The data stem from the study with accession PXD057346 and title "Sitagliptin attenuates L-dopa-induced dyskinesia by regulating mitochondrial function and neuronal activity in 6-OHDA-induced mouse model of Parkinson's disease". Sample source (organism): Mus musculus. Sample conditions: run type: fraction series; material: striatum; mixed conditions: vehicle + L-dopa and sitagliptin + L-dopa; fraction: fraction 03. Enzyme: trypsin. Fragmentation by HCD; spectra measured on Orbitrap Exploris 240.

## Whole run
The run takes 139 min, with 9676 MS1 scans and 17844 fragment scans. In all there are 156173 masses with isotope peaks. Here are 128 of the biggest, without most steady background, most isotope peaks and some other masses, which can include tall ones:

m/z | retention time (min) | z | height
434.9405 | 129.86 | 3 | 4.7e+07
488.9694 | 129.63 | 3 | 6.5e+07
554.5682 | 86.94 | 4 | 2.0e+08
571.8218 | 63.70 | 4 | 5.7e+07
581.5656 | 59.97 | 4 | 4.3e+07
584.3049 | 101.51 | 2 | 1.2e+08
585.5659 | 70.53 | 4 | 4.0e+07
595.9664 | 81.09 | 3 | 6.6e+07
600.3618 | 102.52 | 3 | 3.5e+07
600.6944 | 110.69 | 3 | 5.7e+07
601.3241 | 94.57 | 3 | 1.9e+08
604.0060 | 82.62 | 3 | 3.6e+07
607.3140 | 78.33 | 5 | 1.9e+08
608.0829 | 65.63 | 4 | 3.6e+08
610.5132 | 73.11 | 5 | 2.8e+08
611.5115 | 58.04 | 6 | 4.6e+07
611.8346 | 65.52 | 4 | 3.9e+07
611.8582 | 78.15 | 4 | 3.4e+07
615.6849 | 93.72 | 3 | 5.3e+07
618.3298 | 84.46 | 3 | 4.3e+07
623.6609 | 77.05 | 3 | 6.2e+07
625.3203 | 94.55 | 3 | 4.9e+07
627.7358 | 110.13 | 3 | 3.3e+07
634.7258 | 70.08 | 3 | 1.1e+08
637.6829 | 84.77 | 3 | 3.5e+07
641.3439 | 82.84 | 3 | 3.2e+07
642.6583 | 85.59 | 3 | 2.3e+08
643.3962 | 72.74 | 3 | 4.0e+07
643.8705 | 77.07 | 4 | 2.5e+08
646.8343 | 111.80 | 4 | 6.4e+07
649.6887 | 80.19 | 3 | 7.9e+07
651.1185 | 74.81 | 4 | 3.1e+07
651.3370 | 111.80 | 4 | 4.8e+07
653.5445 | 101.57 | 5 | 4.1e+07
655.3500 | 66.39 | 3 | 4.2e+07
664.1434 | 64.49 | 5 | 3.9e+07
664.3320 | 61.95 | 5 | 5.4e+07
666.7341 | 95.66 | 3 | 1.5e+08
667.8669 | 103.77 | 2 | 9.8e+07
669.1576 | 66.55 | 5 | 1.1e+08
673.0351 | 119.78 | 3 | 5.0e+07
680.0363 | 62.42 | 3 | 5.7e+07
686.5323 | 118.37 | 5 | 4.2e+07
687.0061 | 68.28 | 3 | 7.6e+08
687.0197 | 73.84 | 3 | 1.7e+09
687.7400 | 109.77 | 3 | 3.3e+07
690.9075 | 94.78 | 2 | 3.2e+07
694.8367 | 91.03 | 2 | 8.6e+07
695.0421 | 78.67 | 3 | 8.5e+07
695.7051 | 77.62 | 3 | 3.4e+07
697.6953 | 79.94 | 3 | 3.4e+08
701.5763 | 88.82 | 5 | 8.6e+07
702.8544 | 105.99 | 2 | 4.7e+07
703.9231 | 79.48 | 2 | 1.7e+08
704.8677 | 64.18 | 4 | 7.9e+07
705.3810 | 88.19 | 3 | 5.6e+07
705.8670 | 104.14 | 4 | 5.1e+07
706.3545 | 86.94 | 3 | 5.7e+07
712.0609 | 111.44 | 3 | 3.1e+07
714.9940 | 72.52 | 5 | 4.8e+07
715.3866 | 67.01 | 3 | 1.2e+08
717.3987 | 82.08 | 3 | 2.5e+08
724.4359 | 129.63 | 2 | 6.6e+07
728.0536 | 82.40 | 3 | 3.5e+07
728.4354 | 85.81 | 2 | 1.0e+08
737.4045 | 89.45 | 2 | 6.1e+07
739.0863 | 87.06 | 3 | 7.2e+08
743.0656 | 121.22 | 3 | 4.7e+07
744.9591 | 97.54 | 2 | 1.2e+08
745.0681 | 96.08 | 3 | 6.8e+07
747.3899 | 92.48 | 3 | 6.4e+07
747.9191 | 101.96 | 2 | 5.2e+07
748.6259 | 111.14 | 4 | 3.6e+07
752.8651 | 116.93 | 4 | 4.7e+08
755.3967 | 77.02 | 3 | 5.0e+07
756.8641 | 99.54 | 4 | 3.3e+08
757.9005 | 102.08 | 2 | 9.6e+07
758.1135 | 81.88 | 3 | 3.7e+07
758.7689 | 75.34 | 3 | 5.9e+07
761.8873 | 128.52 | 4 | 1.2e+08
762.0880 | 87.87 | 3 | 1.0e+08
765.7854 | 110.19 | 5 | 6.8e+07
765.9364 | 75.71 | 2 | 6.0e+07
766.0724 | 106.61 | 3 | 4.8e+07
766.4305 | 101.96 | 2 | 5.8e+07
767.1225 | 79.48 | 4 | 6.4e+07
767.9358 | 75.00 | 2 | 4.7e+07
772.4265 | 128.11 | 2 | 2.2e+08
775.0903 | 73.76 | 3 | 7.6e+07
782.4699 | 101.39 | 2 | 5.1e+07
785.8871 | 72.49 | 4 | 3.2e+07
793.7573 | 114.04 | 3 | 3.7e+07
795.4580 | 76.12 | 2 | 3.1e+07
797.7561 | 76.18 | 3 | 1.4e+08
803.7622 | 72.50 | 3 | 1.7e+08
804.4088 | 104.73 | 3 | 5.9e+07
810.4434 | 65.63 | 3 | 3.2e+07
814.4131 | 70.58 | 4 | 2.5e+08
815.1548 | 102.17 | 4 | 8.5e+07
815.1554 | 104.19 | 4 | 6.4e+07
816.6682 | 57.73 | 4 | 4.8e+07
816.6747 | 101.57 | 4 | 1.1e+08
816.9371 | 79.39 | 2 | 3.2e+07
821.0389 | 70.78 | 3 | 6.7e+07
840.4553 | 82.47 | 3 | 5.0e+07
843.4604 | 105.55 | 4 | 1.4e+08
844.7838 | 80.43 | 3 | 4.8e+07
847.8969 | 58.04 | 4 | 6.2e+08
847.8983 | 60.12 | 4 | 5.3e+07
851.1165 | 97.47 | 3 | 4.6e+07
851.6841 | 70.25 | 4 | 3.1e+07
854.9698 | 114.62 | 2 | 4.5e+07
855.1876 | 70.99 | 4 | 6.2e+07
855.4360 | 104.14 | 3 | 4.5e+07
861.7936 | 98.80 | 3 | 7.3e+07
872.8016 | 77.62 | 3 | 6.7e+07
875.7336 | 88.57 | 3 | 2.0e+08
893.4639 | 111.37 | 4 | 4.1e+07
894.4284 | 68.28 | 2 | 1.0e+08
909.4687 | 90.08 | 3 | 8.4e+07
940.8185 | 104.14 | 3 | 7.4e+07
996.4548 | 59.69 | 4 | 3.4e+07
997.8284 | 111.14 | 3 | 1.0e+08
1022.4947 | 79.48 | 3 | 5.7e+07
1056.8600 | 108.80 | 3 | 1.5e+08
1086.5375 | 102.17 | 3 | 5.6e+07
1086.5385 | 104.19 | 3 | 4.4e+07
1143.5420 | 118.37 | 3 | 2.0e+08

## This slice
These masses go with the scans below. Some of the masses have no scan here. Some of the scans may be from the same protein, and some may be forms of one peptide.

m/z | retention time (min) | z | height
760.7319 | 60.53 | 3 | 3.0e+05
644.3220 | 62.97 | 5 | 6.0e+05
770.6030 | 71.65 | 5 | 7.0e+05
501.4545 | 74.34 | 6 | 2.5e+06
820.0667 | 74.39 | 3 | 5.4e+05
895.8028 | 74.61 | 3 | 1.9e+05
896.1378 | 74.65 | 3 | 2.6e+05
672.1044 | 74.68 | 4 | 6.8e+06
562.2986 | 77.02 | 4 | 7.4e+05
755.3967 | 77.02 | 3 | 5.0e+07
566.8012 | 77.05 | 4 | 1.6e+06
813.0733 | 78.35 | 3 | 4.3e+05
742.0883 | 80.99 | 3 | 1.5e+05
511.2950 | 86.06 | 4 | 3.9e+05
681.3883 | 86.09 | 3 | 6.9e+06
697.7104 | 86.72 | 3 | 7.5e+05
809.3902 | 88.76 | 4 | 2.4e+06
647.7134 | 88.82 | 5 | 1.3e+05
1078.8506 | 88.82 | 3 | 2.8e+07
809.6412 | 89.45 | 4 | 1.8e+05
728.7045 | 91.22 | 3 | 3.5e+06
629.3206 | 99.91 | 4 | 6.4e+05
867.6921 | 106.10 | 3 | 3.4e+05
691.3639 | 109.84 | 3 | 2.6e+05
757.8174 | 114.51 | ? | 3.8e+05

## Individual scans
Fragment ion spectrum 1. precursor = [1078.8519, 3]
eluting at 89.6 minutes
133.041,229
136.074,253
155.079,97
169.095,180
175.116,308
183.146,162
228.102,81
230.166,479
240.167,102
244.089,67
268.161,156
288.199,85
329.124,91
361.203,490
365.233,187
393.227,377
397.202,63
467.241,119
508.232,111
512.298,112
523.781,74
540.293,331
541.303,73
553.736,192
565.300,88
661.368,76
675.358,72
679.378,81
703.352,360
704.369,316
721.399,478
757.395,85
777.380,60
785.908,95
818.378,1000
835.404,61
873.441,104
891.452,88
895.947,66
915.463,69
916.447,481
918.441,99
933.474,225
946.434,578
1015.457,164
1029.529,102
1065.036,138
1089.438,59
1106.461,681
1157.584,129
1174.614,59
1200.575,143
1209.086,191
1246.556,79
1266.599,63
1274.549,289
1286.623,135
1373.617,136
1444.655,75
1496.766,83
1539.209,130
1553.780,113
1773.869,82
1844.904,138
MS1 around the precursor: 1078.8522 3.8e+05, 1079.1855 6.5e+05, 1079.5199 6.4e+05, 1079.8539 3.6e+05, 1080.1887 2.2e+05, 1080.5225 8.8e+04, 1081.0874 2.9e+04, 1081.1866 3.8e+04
Assignments: 175.116 = y1 +R, 288.199 = y2 +I, 721.399 = y5 +YNR, 361.203 = y5^2+, 933.474 = y7 +PD, 467.241 = y7^2+, 523.781 = y8^2+ +L, 1174.614 = y9 +Q, 757.395 = y12^2+ +PIE, 785.908 = y13^2+ +G, 895.947 = y15^2+ +GY, 1065.036 = y19^2+, 1209.086 = y21^2+ +QC[+57.0215], 1266.599 = y22^2+ +D, 393.227 = b1 +[+229.1629]-Y, 540.293 = b2 +F, 703.352 = b3 +Y, 818.378 = b4 +D, 946.434 = b5 +Q, 1106.461 = b6 +C[+57.0215], 1274.549 = b8 +PA, 1373.617 = b9 +V, 1444.655 = b10 +A, 704.369 = y5-NH3, 915.463 = y7-H2O, 916.447 = y7-NH3, 1029.529 = y8-NH3, 1157.584 = y9-NH3, 1286.623 = y10-NH3, 1496.766 = y12-NH3, 1553.780 = y13-NH3, 1773.869 = y15-NH3, 1844.904 = y16-NH3, 1200.575 = y21-NH3^2+, 1089.438 = b6-NH3, 365.233 = a1, 512.298 = a2, 675.358 = a3, 918.441 = a5, 1246.556 = a8, 155.079 = internal-GP, 169.095 = internal-PA, 244.089 = internal-DQ, 268.161 = internal-PAV, 329.124 = internal-C[+57.0215]PA, 397.202 = internal-GPIE, 133.041 = immonium C(cam), 136.074 = immonium Y, 230.166 = cleaved tag
Call: [+229.1629]-YFYDQC[+57.0215]PAVAGYGPIEQLPDYNRIR
Probability correct: 0.99
Alternatives: none in contention
From: Cytochrome b-c1 complex subunit 1, mitochondrial (Uqcrc1, Q9CZ13)

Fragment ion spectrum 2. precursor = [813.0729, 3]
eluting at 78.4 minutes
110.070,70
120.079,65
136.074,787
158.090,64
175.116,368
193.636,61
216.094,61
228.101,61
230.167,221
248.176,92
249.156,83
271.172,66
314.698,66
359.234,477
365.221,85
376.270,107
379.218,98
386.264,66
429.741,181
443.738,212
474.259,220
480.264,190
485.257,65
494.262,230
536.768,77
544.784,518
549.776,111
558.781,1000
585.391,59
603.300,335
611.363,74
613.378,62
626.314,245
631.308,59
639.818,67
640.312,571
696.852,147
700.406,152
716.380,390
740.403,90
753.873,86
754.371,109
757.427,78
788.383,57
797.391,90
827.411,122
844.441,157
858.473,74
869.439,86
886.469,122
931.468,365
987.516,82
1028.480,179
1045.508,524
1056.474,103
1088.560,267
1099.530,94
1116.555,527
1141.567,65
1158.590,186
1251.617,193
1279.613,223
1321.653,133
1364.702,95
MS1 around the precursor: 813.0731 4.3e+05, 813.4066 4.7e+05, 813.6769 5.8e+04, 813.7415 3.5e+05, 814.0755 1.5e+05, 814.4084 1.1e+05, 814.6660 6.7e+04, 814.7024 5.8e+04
Assignments: 175.116 = y1 +R, 359.234 = y3 +AI, 474.259 = y4 +D, 603.300 = y5 +E, 716.380 = y6 +L, 844.441 = y7 +Q, 931.468 = y8 +S, 1045.508 = y9 +N, 1158.590 = y10 +L, 1321.653 = y11 +Y, 386.264 = b1 +[+229.1629]-R, 193.636 = b1^2+, 314.698 = b3^2+ +LE, 757.427 = b4 +E, 379.218 = b4^2+, 886.469 = b5 +E, 443.738 = b5^2+, 987.516 = b6 +T, 494.262 = b6^2+, 1116.555 = b7 +E, 558.781 = b7^2+, 1279.613 = b8 +Y, 640.312 = b8^2+, 696.852 = b9^2+ +L, 753.873 = b10^2+ +N, 797.391 = b11^2+ +S, 158.090 = y1-NH3, 271.172 = y2-NH3, 827.411 = y7-NH3, 1028.480 = y9-NH3, 1141.567 = y10-NH3, 611.363 = b3-NH3, 740.403 = b4-NH3, 869.439 = b5-NH3, 485.257 = b6-H2O^2+, 1099.530 = b7-NH3, 549.776 = b7-H2O^2+, 631.308 = b8-H2O^2+, 788.383 = b11-H2O^2+, 858.473 = a5, 1088.560 = a7, 1251.617 = a8, 216.094 = internal-SQ, 136.074 = immonium Y, 230.167 = cleaved tag, 754.371 = b10^2+ M+1
Call: [+229.1629]-RLEEETEYLNSQLEDAIR
Probability correct: 0.99
Alternatives: none in contention
From: Protein bicaudal D homolog 2 (Bicd2, Q921C5)

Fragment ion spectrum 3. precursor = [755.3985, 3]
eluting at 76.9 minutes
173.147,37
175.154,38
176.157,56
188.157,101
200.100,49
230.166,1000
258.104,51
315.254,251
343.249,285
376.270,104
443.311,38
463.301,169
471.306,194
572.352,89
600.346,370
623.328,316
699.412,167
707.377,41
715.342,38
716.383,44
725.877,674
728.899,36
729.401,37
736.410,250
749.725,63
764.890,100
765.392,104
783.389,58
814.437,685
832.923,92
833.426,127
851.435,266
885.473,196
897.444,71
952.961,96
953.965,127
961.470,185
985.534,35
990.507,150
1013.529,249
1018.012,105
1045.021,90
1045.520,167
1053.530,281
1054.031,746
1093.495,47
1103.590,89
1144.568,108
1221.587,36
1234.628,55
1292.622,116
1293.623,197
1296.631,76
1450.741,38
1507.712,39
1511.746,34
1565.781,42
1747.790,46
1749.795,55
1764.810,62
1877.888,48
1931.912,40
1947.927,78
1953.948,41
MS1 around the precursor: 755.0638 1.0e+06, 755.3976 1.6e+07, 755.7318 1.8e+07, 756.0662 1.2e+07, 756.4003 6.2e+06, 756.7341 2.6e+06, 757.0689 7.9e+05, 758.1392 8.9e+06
Assignments: 376.270 = y1 +K[+229.1629], 463.301 = y2 +S, 623.328 = y3 +C[+57.0215], 736.410 = y4 +I, 851.435 = y5 +D, 1450.741 = y10, 725.877 = y10^2+, 1565.781 = y11 +D, 783.389 = y11^2+, 832.923 = y12^2+ +V, 897.444 = y13^2+ +E, 961.470 = y14^2+ +Q, 343.249 = b1 +[+229.1629]-I, 471.306 = b2 +Q, 600.346 = b3 +E, 699.412 = b4 +V, 814.437 = b5 +D, 885.473 = b6 +A, 1013.529 = b7 +Q, 1144.568 = b8 +M, 707.377 = b10^2+ +LR, 764.890 = b11^2+ +D, 833.426 = y5-H2O, 990.507 = y6-NH3, 1103.590 = y7-NH3, 1234.628 = y8-NH3, 952.961 = y14-NH3^2+, 1511.746 = b11-NH3, 315.254 = a1, 443.311 = a2, 572.352 = a3, 985.534 = a7, 749.725 = prec-NH3^3+, 200.100 = internal-AQ, 258.104 = internal-QE, 230.166 = cleaved tag, 765.392 = b11^2+ M+1
Call: [+229.1629]-IQEVDAQMLRDIC[+57.0215]SK[+229.1629]
Probability correct: 0.99
Alternatives: none in contention
From: Cytochrome b-c1 complex subunit 1, mitochondrial (Uqcrc1, Q9CZ13)

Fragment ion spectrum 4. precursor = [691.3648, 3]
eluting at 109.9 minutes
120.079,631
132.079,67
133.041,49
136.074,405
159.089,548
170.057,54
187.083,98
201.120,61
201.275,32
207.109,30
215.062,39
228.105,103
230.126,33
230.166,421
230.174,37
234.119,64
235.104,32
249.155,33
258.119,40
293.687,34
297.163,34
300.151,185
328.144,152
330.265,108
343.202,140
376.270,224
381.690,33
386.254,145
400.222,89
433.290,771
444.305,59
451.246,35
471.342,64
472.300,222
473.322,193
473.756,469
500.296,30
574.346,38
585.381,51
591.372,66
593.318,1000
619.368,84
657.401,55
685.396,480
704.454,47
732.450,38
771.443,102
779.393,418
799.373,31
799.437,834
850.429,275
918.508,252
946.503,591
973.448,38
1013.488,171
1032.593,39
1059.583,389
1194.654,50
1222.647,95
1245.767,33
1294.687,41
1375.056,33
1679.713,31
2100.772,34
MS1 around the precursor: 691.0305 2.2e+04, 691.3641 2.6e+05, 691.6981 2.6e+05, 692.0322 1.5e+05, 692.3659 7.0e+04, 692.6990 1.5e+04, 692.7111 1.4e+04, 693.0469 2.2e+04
Assignments: 376.270 = y1 +K[+229.1629], 433.290 = y2 +G, 593.318 = y3 +C[+57.0215], 297.163 = y3^2+, 779.393 = y4 +W, 850.429 = y5 +A, 1013.488 = y6 +Y, 215.062 = b2 +[+42.0106]-GD, 328.144 = b3 +I, 685.396 = b4 +K[+229.1629], 343.202 = b4^2+, 799.437 = b5 +N, 400.222 = b5^2+, 946.503 = b6 +F, 473.756 = b6^2+, 1059.583 = b7 +L, 1222.647 = b8 +Y, 381.690 = y4-NH3^2+, 300.151 = a3, 657.401 = a4, 771.443 = a5, 918.508 = a6, 1194.654 = a8, 207.109 = internal-YA-CO, 230.126 = internal-AW-CO, 235.104 = internal-YA, 258.119 = internal-AW, 444.305 = internal-K[+229.1629]N-CO, 471.342 = internal-IK[+229.1629], 472.300 = internal-K[+229.1629]N, 585.381 = internal-IK[+229.1629]N, 619.368 = internal-K[+229.1629]NF, 732.450 = internal-IK[+229.1629]NF, 120.079 = immonium F, 133.041 = immonium C(cam), 136.074 = immonium Y, 159.089 = immonium W, 230.166 = cleaved tag
Call: [+42.0106]-GDIK[+229.1629]NFLYAWC[+57.0215]GK[+229.1629]
Probability correct: 0.99
Alternatives: none in contention
From: ATP-dependent RNA helicase A (Dhx9, O70133)

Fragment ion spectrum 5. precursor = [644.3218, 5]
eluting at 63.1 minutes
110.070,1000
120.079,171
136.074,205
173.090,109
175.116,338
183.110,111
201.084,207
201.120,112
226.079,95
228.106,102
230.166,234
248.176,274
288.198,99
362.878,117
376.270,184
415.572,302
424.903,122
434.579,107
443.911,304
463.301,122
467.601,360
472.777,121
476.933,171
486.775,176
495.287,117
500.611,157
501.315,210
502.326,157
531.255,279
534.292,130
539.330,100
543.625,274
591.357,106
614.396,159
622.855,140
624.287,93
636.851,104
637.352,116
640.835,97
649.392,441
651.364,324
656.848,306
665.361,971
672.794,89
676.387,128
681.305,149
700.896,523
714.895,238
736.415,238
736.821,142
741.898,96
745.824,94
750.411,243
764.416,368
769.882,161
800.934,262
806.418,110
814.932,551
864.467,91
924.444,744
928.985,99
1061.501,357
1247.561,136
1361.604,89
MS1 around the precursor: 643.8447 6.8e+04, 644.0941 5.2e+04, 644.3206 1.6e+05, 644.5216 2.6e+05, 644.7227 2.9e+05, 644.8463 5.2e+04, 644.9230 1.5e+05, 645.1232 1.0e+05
Assignments: 175.116 = y1 +R, 288.198 = y2 +L, 502.326 = y4 +TI, 649.392 = y5 +F, 764.416 = y6 +D, 924.444 = y7 +C[+57.0215], 1061.501 = y8 +H, 531.255 = y8^2+, 1247.561 = y10 +GE, 624.287 = y10^2+, 1361.604 = y11 +N, 681.305 = y11^2+, 745.824 = y12^2+ +E, 495.287 = b6^2+, 362.878 = b7^3+ +P, 636.851 = b8^2+ +W, 424.903 = b8^3+, 665.361 = b9^2+ +G, 443.911 = b9^3+, 714.895 = b10^2+ +V, 476.933 = b10^3+, 750.411 = b11^2+ +A, 500.611 = b11^3+, 814.932 = b12^2+ +E, 543.625 = b12^3+, 864.467 = b13^2+ +V, 928.985 = b14^2+ +E, 672.794 = y11-NH3^2+, 736.821 = y12-H2O^2+, 486.775 = b6-NH3^2+, 656.848 = b9-NH3^2+, 741.898 = b11-NH3^2+, 806.418 = b12-NH3^2+, 173.090 = internal-AE-CO, 201.084 = internal-AE, 110.070 = immonium H, 120.079 = immonium F, 136.074 = immonium Y, 230.166 = cleaved tag, 637.352 = b8^2+ M+1
Call: [+229.1629]-VRGRQYPWGVAEVENGEHC[+57.0215]DFTILR
Probability correct: 0.99
Alternatives: none in contention
From: Septin-7 (Septin7, O55131)

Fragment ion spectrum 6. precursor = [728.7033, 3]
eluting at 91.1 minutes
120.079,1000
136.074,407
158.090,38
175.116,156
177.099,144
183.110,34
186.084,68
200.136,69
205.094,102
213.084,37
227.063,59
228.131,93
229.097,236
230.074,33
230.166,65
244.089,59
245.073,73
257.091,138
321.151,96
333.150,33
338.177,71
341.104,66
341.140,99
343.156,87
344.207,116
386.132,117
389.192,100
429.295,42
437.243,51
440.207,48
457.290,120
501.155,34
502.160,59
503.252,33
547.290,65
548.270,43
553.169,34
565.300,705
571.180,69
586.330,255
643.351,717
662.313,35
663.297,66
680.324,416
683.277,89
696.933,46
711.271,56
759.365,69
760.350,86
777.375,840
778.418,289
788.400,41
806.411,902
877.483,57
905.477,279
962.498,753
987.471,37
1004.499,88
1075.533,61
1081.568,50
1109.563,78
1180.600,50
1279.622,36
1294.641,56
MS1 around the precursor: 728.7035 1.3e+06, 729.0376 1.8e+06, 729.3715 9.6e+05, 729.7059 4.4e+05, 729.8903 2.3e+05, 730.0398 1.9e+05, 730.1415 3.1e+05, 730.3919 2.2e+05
Assignments: 175.116 = y1 +R, 338.177 = y2 +Y, 437.243 = y3 +V, 565.300 = y4 +Q, 680.324 = y5 +N[+0.9840], 777.375 = y6 +P, 389.192 = y6^2+, 1004.499 = y8 +NL, 1075.533 = y9 +A, 1279.622 = y11 +GF, 344.207 = b1 +[+229.1629]-N, 457.290 = b2 +L, 586.330 = b3 +E, 643.351 = b4 +G, 806.411 = b5 +Y, 905.477 = b6 +V, 962.498 = b7 +G, 1109.563 = b8 +F, 1180.600 = b9 +A, 1294.641 = b10 +N, 158.090 = y1-NH3, 321.151 = y2-NH3, 547.290 = y4-H2O, 548.270 = y4-NH3, 663.297 = y5-NH3, 760.350 = y6-NH3, 987.471 = y8-NH3, 788.400 = b5-H2O, 429.295 = a2, 778.418 = a5, 877.483 = a6, 1081.568 = a8, 177.099 = internal-GF-CO, 186.084 = internal-AN, 200.136 = internal-NL-CO, 205.094 = internal-GF, 213.084 = internal-PN[+0.9840], 228.131 = internal-NL, 244.089 = internal-N[+0.9840]Q, 333.150 = internal-FAN, 341.140 = internal-PN[+0.9840]Q, 343.156 = internal-N[+0.9840]QV, 440.207 = internal-NLPN[+0.9840], 120.079 = immonium F, 136.074 = immonium Y, 230.166 = cleaved tag
Call: [+229.1629]-NLEGYVGFANLPN[+0.9840]QVYR
Probability correct: 0.99
Alternatives: none in contention
From: Septin-7 (Septin7, O55131)

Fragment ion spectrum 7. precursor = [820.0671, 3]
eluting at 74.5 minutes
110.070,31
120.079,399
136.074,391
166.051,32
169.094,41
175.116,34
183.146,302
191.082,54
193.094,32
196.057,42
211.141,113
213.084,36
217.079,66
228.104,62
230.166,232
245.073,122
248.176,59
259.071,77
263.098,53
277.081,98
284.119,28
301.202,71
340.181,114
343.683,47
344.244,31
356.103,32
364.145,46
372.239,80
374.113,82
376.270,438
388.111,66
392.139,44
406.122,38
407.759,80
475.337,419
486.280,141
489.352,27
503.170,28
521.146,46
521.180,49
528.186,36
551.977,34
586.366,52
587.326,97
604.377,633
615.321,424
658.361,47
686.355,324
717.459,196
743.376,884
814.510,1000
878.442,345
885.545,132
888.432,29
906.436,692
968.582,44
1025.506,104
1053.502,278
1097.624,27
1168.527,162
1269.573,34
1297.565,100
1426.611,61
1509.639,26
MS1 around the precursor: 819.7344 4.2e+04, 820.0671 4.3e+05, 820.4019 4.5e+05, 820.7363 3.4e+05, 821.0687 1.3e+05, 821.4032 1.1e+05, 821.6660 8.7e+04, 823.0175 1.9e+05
Assignments: 376.270 = y1 +K[+229.1629], 475.337 = y2 +V, 604.377 = y3 +E, 717.459 = y4 +I, 814.510 = y5 +P, 407.759 = y5^2+, 885.545 = y6 +A, 301.202 = b1 +[+229.1629]-A, 372.239 = b2 +A, 486.280 = b3 +N, 615.321 = b4 +E, 686.355 = b5 +A, 743.376 = b6 +G, 906.436 = b7 +Y, 1053.502 = b8 +F, 1168.527 = b9 +N[+0.9840], 1297.565 = b10 +E, 1426.611 = b11 +E, 586.366 = y3-H2O, 968.582 = y7-CH4SO, 1097.624 = y8-CH4SO, 888.432 = b7-H2O, 1509.639 = b12-CH4SO, 344.244 = a2, 587.326 = a4, 658.361 = a5, 878.442 = a7, 1025.506 = a8, 1269.573 = a10, 169.094 = internal-AP, 183.146 = internal-PI-CO, 211.141 = internal-PI, 217.079 = internal-N[+0.9840]E-CO, 245.073 = internal-N[+0.9840]E, 259.071 = internal-EM[+15.9949]-H2O, 263.098 = internal-FN[+0.9840], 277.081 = internal-EM[+15.9949], 340.181 = internal-PIE, 356.103 = internal-N[+0.9840]EE-H2O, 374.113 = internal-N[+0.9840]EE, 388.111 = internal-EEM[+15.9949]-H2O, 392.139 = internal-FN[+0.9840]E, 406.122 = internal-EEM[+15.9949], 521.146 = internal-N[+0.9840]EEM[+15.9949], 521.180 = internal-FN[+0.9840]EE, 120.079 = immonium F, 136.074 = immonium Y, 230.166 = cleaved tag
Call: [+229.1629]-AANEAGYFN[+0.9840]EEM[+15.9949]APIEVK[+229.1629]
Probability correct: 0.99
Alternatives: none in contention
From: 3-ketoacyl-CoA thiolase, mitochondrial (Acaa2, Q8BWT1)

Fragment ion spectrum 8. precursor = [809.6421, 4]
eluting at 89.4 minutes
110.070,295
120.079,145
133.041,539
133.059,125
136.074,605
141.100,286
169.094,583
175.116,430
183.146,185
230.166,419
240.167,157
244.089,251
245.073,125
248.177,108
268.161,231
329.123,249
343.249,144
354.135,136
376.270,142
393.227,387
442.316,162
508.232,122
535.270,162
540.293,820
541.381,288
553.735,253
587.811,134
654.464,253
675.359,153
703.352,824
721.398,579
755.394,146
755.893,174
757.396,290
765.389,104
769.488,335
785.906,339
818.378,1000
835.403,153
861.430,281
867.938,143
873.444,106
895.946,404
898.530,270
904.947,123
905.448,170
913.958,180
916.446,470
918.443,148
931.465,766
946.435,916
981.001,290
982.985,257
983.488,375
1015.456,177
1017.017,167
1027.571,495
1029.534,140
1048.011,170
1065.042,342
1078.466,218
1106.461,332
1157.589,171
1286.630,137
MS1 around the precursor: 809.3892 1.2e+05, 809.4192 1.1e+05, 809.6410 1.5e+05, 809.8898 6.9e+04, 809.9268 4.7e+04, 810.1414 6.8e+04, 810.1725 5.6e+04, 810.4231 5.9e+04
Assignments: 175.116 = y1 +R, 721.398 = y5, 587.811 = y9^2+, 757.396 = y12^2+ +PIE, 785.906 = y13^2+ +G, 895.946 = y15^2+ +GY, 931.465 = y16^2+ +A, 981.001 = y17^2+ +V, 1065.042 = y19^2+ +PA, 393.227 = b1 +[+229.1629]-Y, 540.293 = b2 +F, 703.352 = b3 +Y, 818.378 = b4 +D, 946.435 = b5 +Q, 1106.461 = b6 +C[+57.0215], 916.446 = y7-NH3, 1029.534 = y8-NH3, 1157.589 = y9-NH3, 1286.630 = y10-NH3, 675.359 = a3, 918.443 = a5, 1078.466 = a6, 141.100 = internal-PA-CO, 169.094 = internal-PA, 244.089 = internal-DQ, 268.161 = internal-PAV, 329.123 = internal-C[+57.0215]PA, 120.079 = immonium F, 133.041 = immonium C(cam), 136.074 = immonium Y, 230.166 = cleaved tag
Call: [+229.1629]-YFYDQC[+57.0215]PAVAGYGPIEQLPDYNRIR via the M+1 peak
Probability correct: 0.99
Alternatives: none in contention
From: Cytochrome b-c1 complex subunit 1, mitochondrial (Uqcrc1, Q9CZ13)

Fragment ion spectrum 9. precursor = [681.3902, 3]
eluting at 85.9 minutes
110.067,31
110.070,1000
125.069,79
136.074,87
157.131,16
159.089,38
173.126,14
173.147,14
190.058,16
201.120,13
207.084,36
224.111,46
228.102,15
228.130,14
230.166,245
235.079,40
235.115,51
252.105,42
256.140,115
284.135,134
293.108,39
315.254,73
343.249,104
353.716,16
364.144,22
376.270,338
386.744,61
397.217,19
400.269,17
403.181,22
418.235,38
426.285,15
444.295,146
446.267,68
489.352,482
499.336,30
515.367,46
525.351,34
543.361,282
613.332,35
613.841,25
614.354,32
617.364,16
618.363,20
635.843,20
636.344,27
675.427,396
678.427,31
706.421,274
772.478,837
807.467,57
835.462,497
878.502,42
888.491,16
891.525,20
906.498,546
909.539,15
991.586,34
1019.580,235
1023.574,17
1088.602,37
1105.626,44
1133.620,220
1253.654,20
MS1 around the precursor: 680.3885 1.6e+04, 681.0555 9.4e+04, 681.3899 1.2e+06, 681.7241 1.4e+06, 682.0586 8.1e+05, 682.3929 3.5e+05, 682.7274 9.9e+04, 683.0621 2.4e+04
Assignments: 376.270 = y1 +K[+229.1629], 489.352 = y2 +L, 675.427 = y3 +W, 772.478 = y4 +P, 386.744 = y4^2+, 909.539 = y5 +H, 1023.574 = y6 +N, 343.249 = b1 +[+229.1629]-I, 444.295 = b2 +T, 543.361 = b3 +V, 706.421 = b4 +Y, 835.462 = b5 +E, 906.498 = b6 +A, 1019.580 = b7 +L, 1133.620 = b8 +N, 635.843 = b9^2+ +H, 426.285 = b2-H2O, 525.351 = b3-H2O, 888.491 = b6-H2O, 1253.654 = b9-NH3, 315.254 = a1, 515.367 = a3, 678.427 = a4, 807.467 = a5, 878.502 = a6, 991.586 = a7, 1105.626 = a8, 173.126 = internal-TV-CO, 201.120 = internal-TV, 224.111 = internal-NH-CO, 228.130 = internal-LN, 235.115 = internal-HP, 252.105 = internal-NH, 256.140 = internal-PW-CO, 284.135 = internal-PW, 293.108 = internal-YE, 364.144 = internal-YEA, 397.217 = internal-PWL, 110.070 = immonium H, 136.074 = immonium Y, 159.089 = immonium W, 230.166 = cleaved tag, 636.344 = b9^2+ M+1
Call: [+229.1629]-ITVYEALNHPWLK[+229.1629]
Probability correct: 0.99
Alternatives: none in contention
From: Peripheral plasma membrane protein CASK (Cask, O70589)

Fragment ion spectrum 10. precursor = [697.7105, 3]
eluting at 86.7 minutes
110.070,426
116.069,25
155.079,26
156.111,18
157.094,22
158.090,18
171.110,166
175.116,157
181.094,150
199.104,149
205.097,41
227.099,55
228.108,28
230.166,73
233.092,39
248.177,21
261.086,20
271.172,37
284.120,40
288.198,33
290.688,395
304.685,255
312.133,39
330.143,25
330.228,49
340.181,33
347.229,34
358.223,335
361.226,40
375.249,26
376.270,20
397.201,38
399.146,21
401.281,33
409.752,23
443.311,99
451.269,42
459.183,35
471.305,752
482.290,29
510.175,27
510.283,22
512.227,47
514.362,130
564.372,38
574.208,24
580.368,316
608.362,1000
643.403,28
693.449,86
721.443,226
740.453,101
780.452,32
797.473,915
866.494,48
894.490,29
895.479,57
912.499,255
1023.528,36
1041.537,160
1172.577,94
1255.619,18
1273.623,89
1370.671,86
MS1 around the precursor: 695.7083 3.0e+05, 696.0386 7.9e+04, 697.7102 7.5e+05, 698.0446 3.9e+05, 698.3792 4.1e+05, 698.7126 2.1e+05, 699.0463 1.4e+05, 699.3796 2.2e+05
Assignments: 175.116 = y1 +R, 288.198 = y2 +L, 401.281 = y3 +I, 514.362 = y4 +L, 643.403 = y5 +E, 740.453 = y6 +P, 797.473 = y7 +G, 912.499 = y8 +N[+0.9840], 1041.537 = y9 +E, 1172.577 = y10 +M, 1273.623 = y11 +T, 1370.671 = y12 +P, 358.223 = b1 +[+229.1629]-Q, 471.305 = b2 +L, 608.362 = b3 +H, 304.685 = b3^2+, 721.443 = b4 +I, 361.226 = b4^2+, 409.752 = b5^2+ +P, 158.090 = y1-NH3, 271.172 = y2-NH3, 780.452 = y7-NH3, 894.490 = y8-H2O, 895.479 = y8-NH3, 1023.528 = y9-H2O, 1255.619 = y11-H2O, 451.269 = b6-H2O^2+, 330.228 = a1, 443.311 = a2, 580.368 = a3, 693.449 = a4, 155.079 = internal-GP, 171.110 = internal-PT-CO, 181.094 = internal-PT-H2O, 199.104 = internal-PT, 205.097 = internal-TM-CO, 227.099 = internal-PE, 233.092 = internal-TM, 261.086 = internal-ME, 284.120 = internal-GPE, 312.133 = internal-PTM-H2O, 330.143 = internal-PTM, 340.181 = internal-PEL, 397.201 = internal-GPEL, 399.146 = internal-EN[+0.9840]GP, 459.183 = internal-PTME, 574.208 = internal-PTMEN[+0.9840], 110.070 = immonium H, 230.166 = cleaved tag
Call: [+229.1629]-QLHIPTMEN[+0.9840]GPELILR
Probability correct: 0.99
Alternatives: none in contention
From: Branched-chain-amino-acid aminotransferase, mitochondrial (Bcat2, O35855)

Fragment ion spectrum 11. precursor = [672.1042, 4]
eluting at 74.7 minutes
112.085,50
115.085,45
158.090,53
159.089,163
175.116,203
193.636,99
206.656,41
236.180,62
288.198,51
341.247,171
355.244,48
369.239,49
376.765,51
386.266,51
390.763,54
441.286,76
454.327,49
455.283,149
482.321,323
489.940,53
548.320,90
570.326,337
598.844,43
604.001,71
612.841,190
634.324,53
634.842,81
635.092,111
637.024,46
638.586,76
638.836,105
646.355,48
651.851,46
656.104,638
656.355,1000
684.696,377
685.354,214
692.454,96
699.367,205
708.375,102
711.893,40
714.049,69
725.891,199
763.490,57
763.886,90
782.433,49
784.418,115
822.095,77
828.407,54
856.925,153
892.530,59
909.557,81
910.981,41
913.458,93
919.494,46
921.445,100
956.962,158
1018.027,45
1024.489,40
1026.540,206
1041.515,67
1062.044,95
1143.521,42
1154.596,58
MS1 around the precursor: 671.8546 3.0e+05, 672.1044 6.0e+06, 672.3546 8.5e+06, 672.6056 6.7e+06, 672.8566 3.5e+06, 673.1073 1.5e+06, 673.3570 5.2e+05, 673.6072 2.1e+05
Assignments: 175.116 = y1 +R, 288.198 = y2 +L, 634.324 = y5 +AQM[+15.9949], 386.266 = b1 +[+229.1629]-R, 193.636 = b1^2+, 355.244 = b4^2+ +IPL, 390.763 = b5^2+ +A, 909.557 = b6 +E, 455.283 = b6^2+, 548.320 = b7^2+ +W, 612.841 = b8^2+ +E, 656.355 = b9^2+ +S, 489.940 = b10^3+ +R, 919.494 = b13^2+ +IQE, 646.355 = b14^3+ +V, 1026.540 = b15^2+ +D, 684.696 = b15^3+, 708.375 = b16^3+ +A, 158.090 = y1-NH3, 570.326 = y5-CH4SO, 685.354 = y6-CH4SO, 784.418 = y7-CH4SO, 913.458 = y8-CH4SO, 1041.515 = y9-CH4SO, 1154.596 = y10-CH4SO, 482.321 = b2-NH3, 692.454 = b4-NH3, 763.490 = b5-NH3, 892.530 = b6-NH3, 725.891 = b10-NH3^2+, 782.433 = b11-NH3^2+, 910.981 = b13-NH3^2+, 1018.027 = b15-NH3^2+, 656.104 = prec-CH4SO^4+, 112.085 = immonium R-NH3, 159.089 = immonium W
Call: [+229.1629]-RIPLAEWESRIQEVDAQM[+15.9949]LR
Probability correct: 0.99
Alternatives: none in contention
From: Cytochrome b-c1 complex subunit 1, mitochondrial (Uqcrc1, Q9CZ13)

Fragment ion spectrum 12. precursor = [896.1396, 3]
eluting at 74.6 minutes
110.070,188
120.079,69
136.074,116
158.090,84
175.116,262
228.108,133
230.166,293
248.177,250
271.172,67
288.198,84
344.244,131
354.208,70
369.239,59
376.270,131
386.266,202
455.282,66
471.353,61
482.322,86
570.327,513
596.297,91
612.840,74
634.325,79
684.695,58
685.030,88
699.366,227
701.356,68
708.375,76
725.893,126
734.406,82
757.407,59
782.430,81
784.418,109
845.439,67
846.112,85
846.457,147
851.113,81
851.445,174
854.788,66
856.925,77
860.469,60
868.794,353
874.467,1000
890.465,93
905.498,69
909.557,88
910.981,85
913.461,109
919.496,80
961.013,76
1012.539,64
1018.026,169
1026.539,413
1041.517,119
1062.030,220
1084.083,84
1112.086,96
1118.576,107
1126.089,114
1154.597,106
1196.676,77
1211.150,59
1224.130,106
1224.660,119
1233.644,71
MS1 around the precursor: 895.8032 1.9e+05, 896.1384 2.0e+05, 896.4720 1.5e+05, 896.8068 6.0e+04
Assignments: 175.116 = y1 +R, 288.198 = y2 +L, 634.325 = y5 +AQM[+15.9949], 386.266 = b1 +[+229.1629]-R, 909.557 = b6, 455.282 = b6^2+, 612.840 = b8^2+ +WE, 734.406 = b10^2+ +SR, 919.496 = b13^2+ +IQE, 1026.539 = b15^2+ +VD, 1126.089 = b17^2+ +AQ, 158.090 = y1-NH3, 271.172 = y2-NH3, 570.327 = y5-CH4SO, 784.418 = y7-CH4SO, 913.461 = y8-CH4SO, 1041.517 = y9-CH4SO, 1154.597 = y10-CH4SO, 482.322 = b2-NH3, 725.893 = b10-NH3^2+, 782.430 = b11-NH3^2+, 846.457 = b12-NH3^2+, 910.981 = b13-NH3^2+, 1018.026 = b15-NH3^2+, 471.353 = a2, 874.467 = prec-CH4SO^3+, 230.166 = cleaved tag
Call: [+229.1629]-RIPLAEWESRIQEVDAQM[+15.9949]LR via the M+1 peak
Probability correct: 0.90
Alternatives: none in contention
From: Cytochrome b-c1 complex subunit 1, mitochondrial (Uqcrc1, Q9CZ13)

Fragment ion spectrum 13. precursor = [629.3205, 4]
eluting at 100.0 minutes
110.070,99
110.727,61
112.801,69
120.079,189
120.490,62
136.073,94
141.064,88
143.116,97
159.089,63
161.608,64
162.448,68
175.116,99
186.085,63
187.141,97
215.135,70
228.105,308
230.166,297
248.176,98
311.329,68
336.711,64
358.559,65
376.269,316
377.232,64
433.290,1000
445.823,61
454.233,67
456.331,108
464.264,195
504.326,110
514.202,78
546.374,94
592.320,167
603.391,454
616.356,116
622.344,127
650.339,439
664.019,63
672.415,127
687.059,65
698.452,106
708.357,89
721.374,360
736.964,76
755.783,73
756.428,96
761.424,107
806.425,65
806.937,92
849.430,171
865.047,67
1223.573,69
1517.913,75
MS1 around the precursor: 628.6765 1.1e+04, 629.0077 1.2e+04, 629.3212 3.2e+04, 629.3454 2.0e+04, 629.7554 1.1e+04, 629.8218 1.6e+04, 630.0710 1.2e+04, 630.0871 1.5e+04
Assignments: 376.269 = y1 +K[+229.1629], 433.290 = y2 +G, 546.374 = y3 +L, 603.391 = y4 +G, 377.232 = b1 +[+229.1629]-F, 464.264 = b2 +S, 650.339 = b3 +W, 721.374 = b4 +A, 849.430 = b5 +Q, 1223.573 = b9, 622.344 = a3, 186.085 = internal-QG, 187.141 = internal-TI-CO, 215.135 = internal-TI, 120.079 = immonium F, 159.089 = immonium W, 230.166 = cleaved tag
Call: [+229.1629]-FSWAQGTDTILADEM[+15.9949]GLGK[+229.1629]
Probability correct: 0.99
Alternatives: none in contention
From: Chromodomain helicase DNA binding protein 3 (Chd3, B1AR17) (or a close relative)

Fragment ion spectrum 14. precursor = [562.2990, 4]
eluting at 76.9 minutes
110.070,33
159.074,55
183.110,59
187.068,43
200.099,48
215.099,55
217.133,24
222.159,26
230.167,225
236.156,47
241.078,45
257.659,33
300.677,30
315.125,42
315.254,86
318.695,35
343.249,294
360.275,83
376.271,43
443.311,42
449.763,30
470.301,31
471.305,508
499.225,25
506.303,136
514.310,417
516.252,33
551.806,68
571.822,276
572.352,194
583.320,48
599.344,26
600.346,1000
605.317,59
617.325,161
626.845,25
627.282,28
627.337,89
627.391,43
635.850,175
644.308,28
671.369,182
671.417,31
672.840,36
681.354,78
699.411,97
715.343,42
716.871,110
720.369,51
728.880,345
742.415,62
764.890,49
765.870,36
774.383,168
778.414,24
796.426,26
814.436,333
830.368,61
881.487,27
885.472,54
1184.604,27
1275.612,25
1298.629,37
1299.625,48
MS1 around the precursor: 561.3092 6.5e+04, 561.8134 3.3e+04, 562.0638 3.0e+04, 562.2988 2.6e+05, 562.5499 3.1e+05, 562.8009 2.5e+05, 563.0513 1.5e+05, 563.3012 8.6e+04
Against scan 3, the neutral mass is about 18.01 Da lighter. Shared peaks include that scan's b1, b2, b3, b4, b5, b6, b11^2+ and y1. Shifted by that mass, divided by the ion's charge: that scan's y3 to 605.317, y10^2+ to 716.871, y11^2+ to 774.383.
Assignments: 376.271 = y1 +K[+229.1629], 605.317 = y3 +C[+57.0215]S[-18.0106], 551.806 = y7^2+, 617.325 = y8^2+ +M, 681.354 = y9^2+ +Q, 716.871 = y10^2+ +A, 774.383 = y11^2+ +D, 343.249 = b1 +[+229.1629]-I, 471.305 = b2 +Q, 600.346 = b3 +E, 699.411 = b4 +V, 814.436 = b5 +D, 885.472 = b6 +A, 764.890 = b11^2+, 672.840 = y9-NH3^2+, 765.870 = y11-NH3^2+, 583.320 = b3-NH3, 796.426 = b5-H2O, 315.254 = a1, 443.311 = a2, 572.352 = a3, 671.417 = a4, 159.074 = internal-DA-CO, 187.068 = internal-DA, 200.099 = internal-AQ, 215.099 = internal-VD, 315.125 = internal-DAQ, 516.252 = internal-MLRD, 230.167 = cleaved tag
Call: [+229.1629]-IQEVDAQMLRDIC[+57.0215]S[-18.0106]K[+229.1629]
Probability correct: 0.90
Alternatives: none in contention
From: Cytochrome b-c1 complex subunit 1, mitochondrial (Uqcrc1, Q9CZ13)

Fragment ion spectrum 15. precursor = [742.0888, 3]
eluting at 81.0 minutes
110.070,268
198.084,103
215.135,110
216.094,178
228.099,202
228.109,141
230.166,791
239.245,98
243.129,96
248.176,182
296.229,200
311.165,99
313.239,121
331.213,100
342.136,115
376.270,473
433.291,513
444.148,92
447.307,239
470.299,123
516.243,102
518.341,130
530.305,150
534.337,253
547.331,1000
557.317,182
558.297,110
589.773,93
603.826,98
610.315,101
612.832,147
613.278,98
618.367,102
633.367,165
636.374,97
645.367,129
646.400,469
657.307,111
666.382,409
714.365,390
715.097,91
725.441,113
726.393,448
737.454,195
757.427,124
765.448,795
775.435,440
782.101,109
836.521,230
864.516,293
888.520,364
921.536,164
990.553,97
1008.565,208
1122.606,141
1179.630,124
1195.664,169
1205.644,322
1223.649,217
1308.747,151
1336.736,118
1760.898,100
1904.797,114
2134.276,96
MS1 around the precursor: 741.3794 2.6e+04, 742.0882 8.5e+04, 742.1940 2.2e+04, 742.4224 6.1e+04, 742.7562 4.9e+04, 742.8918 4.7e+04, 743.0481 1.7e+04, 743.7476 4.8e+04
Assignments: 376.270 = y1 +K[+229.1629], 433.291 = y2 +G, 547.331 = y3 +N, 646.400 = y4 +V, 775.435 = y5 +E, 888.520 = y6 +I, 666.382 = b6, 765.448 = b7 +V, 864.516 = b8 +V, 921.536 = b9 +G, 1008.565 = b10 +S, 1122.606 = b11 +N, 1223.649 = b12 +T, 1336.736 = b13 +I, 530.305 = y3-NH3, 757.427 = y5-H2O, 990.553 = b10-H2O, 1205.644 = b12-H2O, 737.454 = a7, 836.521 = a8, 1195.664 = a12, 1308.747 = a13, 198.084 = internal-NT-H2O, 215.135 = internal-TI, 216.094 = internal-NT, 243.129 = internal-IE, 230.166 = cleaved tag
Call: DRLPLAVVGSNTIIEVNGK[+229.1629]
Probability correct: 0.99
Alternatives: none in contention
From: Septin-7 (Septin7, O55131)

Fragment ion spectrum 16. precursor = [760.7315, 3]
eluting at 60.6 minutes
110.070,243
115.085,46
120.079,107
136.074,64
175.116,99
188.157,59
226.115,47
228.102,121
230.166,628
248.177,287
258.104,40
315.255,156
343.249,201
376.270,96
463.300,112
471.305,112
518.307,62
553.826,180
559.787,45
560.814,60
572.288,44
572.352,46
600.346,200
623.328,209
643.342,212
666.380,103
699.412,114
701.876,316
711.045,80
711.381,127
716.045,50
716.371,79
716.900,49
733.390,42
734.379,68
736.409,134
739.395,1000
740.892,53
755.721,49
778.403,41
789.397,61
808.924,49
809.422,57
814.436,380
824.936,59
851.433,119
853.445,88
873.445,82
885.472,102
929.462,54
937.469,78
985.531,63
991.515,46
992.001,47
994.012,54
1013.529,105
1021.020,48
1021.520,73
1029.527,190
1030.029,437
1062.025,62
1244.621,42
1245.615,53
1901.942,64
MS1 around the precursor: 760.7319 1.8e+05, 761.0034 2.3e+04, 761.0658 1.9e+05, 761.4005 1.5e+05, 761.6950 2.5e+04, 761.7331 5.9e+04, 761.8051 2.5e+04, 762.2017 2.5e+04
Compared with scan 3, this peptide measures about 16.00 Da heavier. The peaks in common include that scan's b5, b6, b7, y1, y2, y3, y4 and y5.
Assignments: 376.270 = y1 +K[+229.1629], 463.300 = y2 +S, 623.328 = y3 +C[+57.0215], 736.409 = y4 +I, 851.433 = y5 +D, 560.814 = y7^2+ +LR, 343.249 = b1 +[+229.1629]-I, 471.305 = b2 +Q, 600.346 = b3 +E, 699.412 = b4 +V, 814.436 = b5 +D, 885.472 = b6 +A, 1013.529 = b7 +Q, 315.255 = a1, 572.352 = a3, 985.531 = a7, 739.395 = prec-CH4SO^3+, 230.166 = cleaved tag
Call: [+229.1629]-IQEVDAQM[+15.9949]LRDIC[+57.0215]SK[+229.1629]
Probability correct: 0.99
Alternatives: none in contention
From: Cytochrome b-c1 complex subunit 1, mitochondrial (Uqcrc1, Q9CZ13)

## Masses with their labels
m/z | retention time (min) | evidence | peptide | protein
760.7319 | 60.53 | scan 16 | [+229.1629]-IQEVDAQM[+15.9949]LRDIC[+57.0215]SK[+229.1629] | Uqcrc1
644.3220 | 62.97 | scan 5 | [+229.1629]-VRGRQYPWGVAEVENGEHC[+57.0215]DFTILR | Septin7
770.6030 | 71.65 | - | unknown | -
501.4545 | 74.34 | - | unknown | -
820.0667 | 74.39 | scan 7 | [+229.1629]-AANEAGYFN[+0.9840]EEM[+15.9949]APIEVK[+229.1629] | Acaa2
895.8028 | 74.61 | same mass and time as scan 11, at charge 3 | [+229.1629]-RIPLAEWESRIQEVDAQM[+15.9949]LR | Uqcrc1
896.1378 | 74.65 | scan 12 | [+229.1629]-RIPLAEWESRIQEVDAQM[+15.9949]LR via the M+1 peak | Uqcrc1
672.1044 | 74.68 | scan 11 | [+229.1629]-RIPLAEWESRIQEVDAQM[+15.9949]LR | Uqcrc1
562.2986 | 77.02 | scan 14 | [+229.1629]-IQEVDAQMLRDIC[+57.0215]S[-18.0106]K[+229.1629] | Uqcrc1
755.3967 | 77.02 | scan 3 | [+229.1629]-IQEVDAQMLRDIC[+57.0215]SK[+229.1629] | Uqcrc1
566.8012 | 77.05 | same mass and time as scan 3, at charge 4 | [+229.1629]-IQEVDAQMLRDIC[+57.0215]SK[+229.1629] | Uqcrc1
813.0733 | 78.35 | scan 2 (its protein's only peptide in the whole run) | [+229.1629]-RLEEETEYLNSQLEDAIR | Bicd2 (rests on one peptide)
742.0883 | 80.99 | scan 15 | DRLPLAVVGSNTIIEVNGK[+229.1629] | Septin7
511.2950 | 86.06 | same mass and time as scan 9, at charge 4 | [+229.1629]-ITVYEALNHPWLK[+229.1629] | Cask
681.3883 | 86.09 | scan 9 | [+229.1629]-ITVYEALNHPWLK[+229.1629] | Cask
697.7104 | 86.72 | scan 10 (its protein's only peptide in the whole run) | [+229.1629]-QLHIPTMEN[+0.9840]GPELILR | Bcat2 (rests on one peptide)
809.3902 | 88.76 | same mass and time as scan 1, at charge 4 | [+229.1629]-YFYDQC[+57.0215]PAVAGYGPIEQLPDYNRIR | Uqcrc1
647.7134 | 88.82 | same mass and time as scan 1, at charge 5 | [+229.1629]-YFYDQC[+57.0215]PAVAGYGPIEQLPDYNRIR | Uqcrc1
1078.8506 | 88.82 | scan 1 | [+229.1629]-YFYDQC[+57.0215]PAVAGYGPIEQLPDYNRIR | Uqcrc1
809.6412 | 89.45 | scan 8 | [+229.1629]-YFYDQC[+57.0215]PAVAGYGPIEQLPDYNRIR via the M+1 peak | Uqcrc1
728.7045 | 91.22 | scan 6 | [+229.1629]-NLEGYVGFANLPN[+0.9840]QVYR | Septin7
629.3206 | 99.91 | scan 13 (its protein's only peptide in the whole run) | [+229.1629]-FSWAQGTDTILADEM[+15.9949]GLGK[+229.1629] | Chd3 (or a close relative) (rests on one peptide)
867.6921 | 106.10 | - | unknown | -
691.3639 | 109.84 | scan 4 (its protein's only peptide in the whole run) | [+42.0106]-GDIK[+229.1629]NFLYAWC[+57.0215]GK[+229.1629] | Dhx9 (rests on one peptide)
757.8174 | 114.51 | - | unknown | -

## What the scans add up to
- Scans 1, 3, 8, 11, 12, 14 and 16: 3 peptides of Cytochrome b-c1 complex subunit 1, mitochondrial (Uqcrc1, Q9CZ13). These scans cover residues 423-472 of its 480 residues.
- Scans 5, 6 and 15: 3 peptides of Septin-7 (Septin7, O55131). These scans cover residues 25-41, 241-259 and 261-285 of its 436 residues.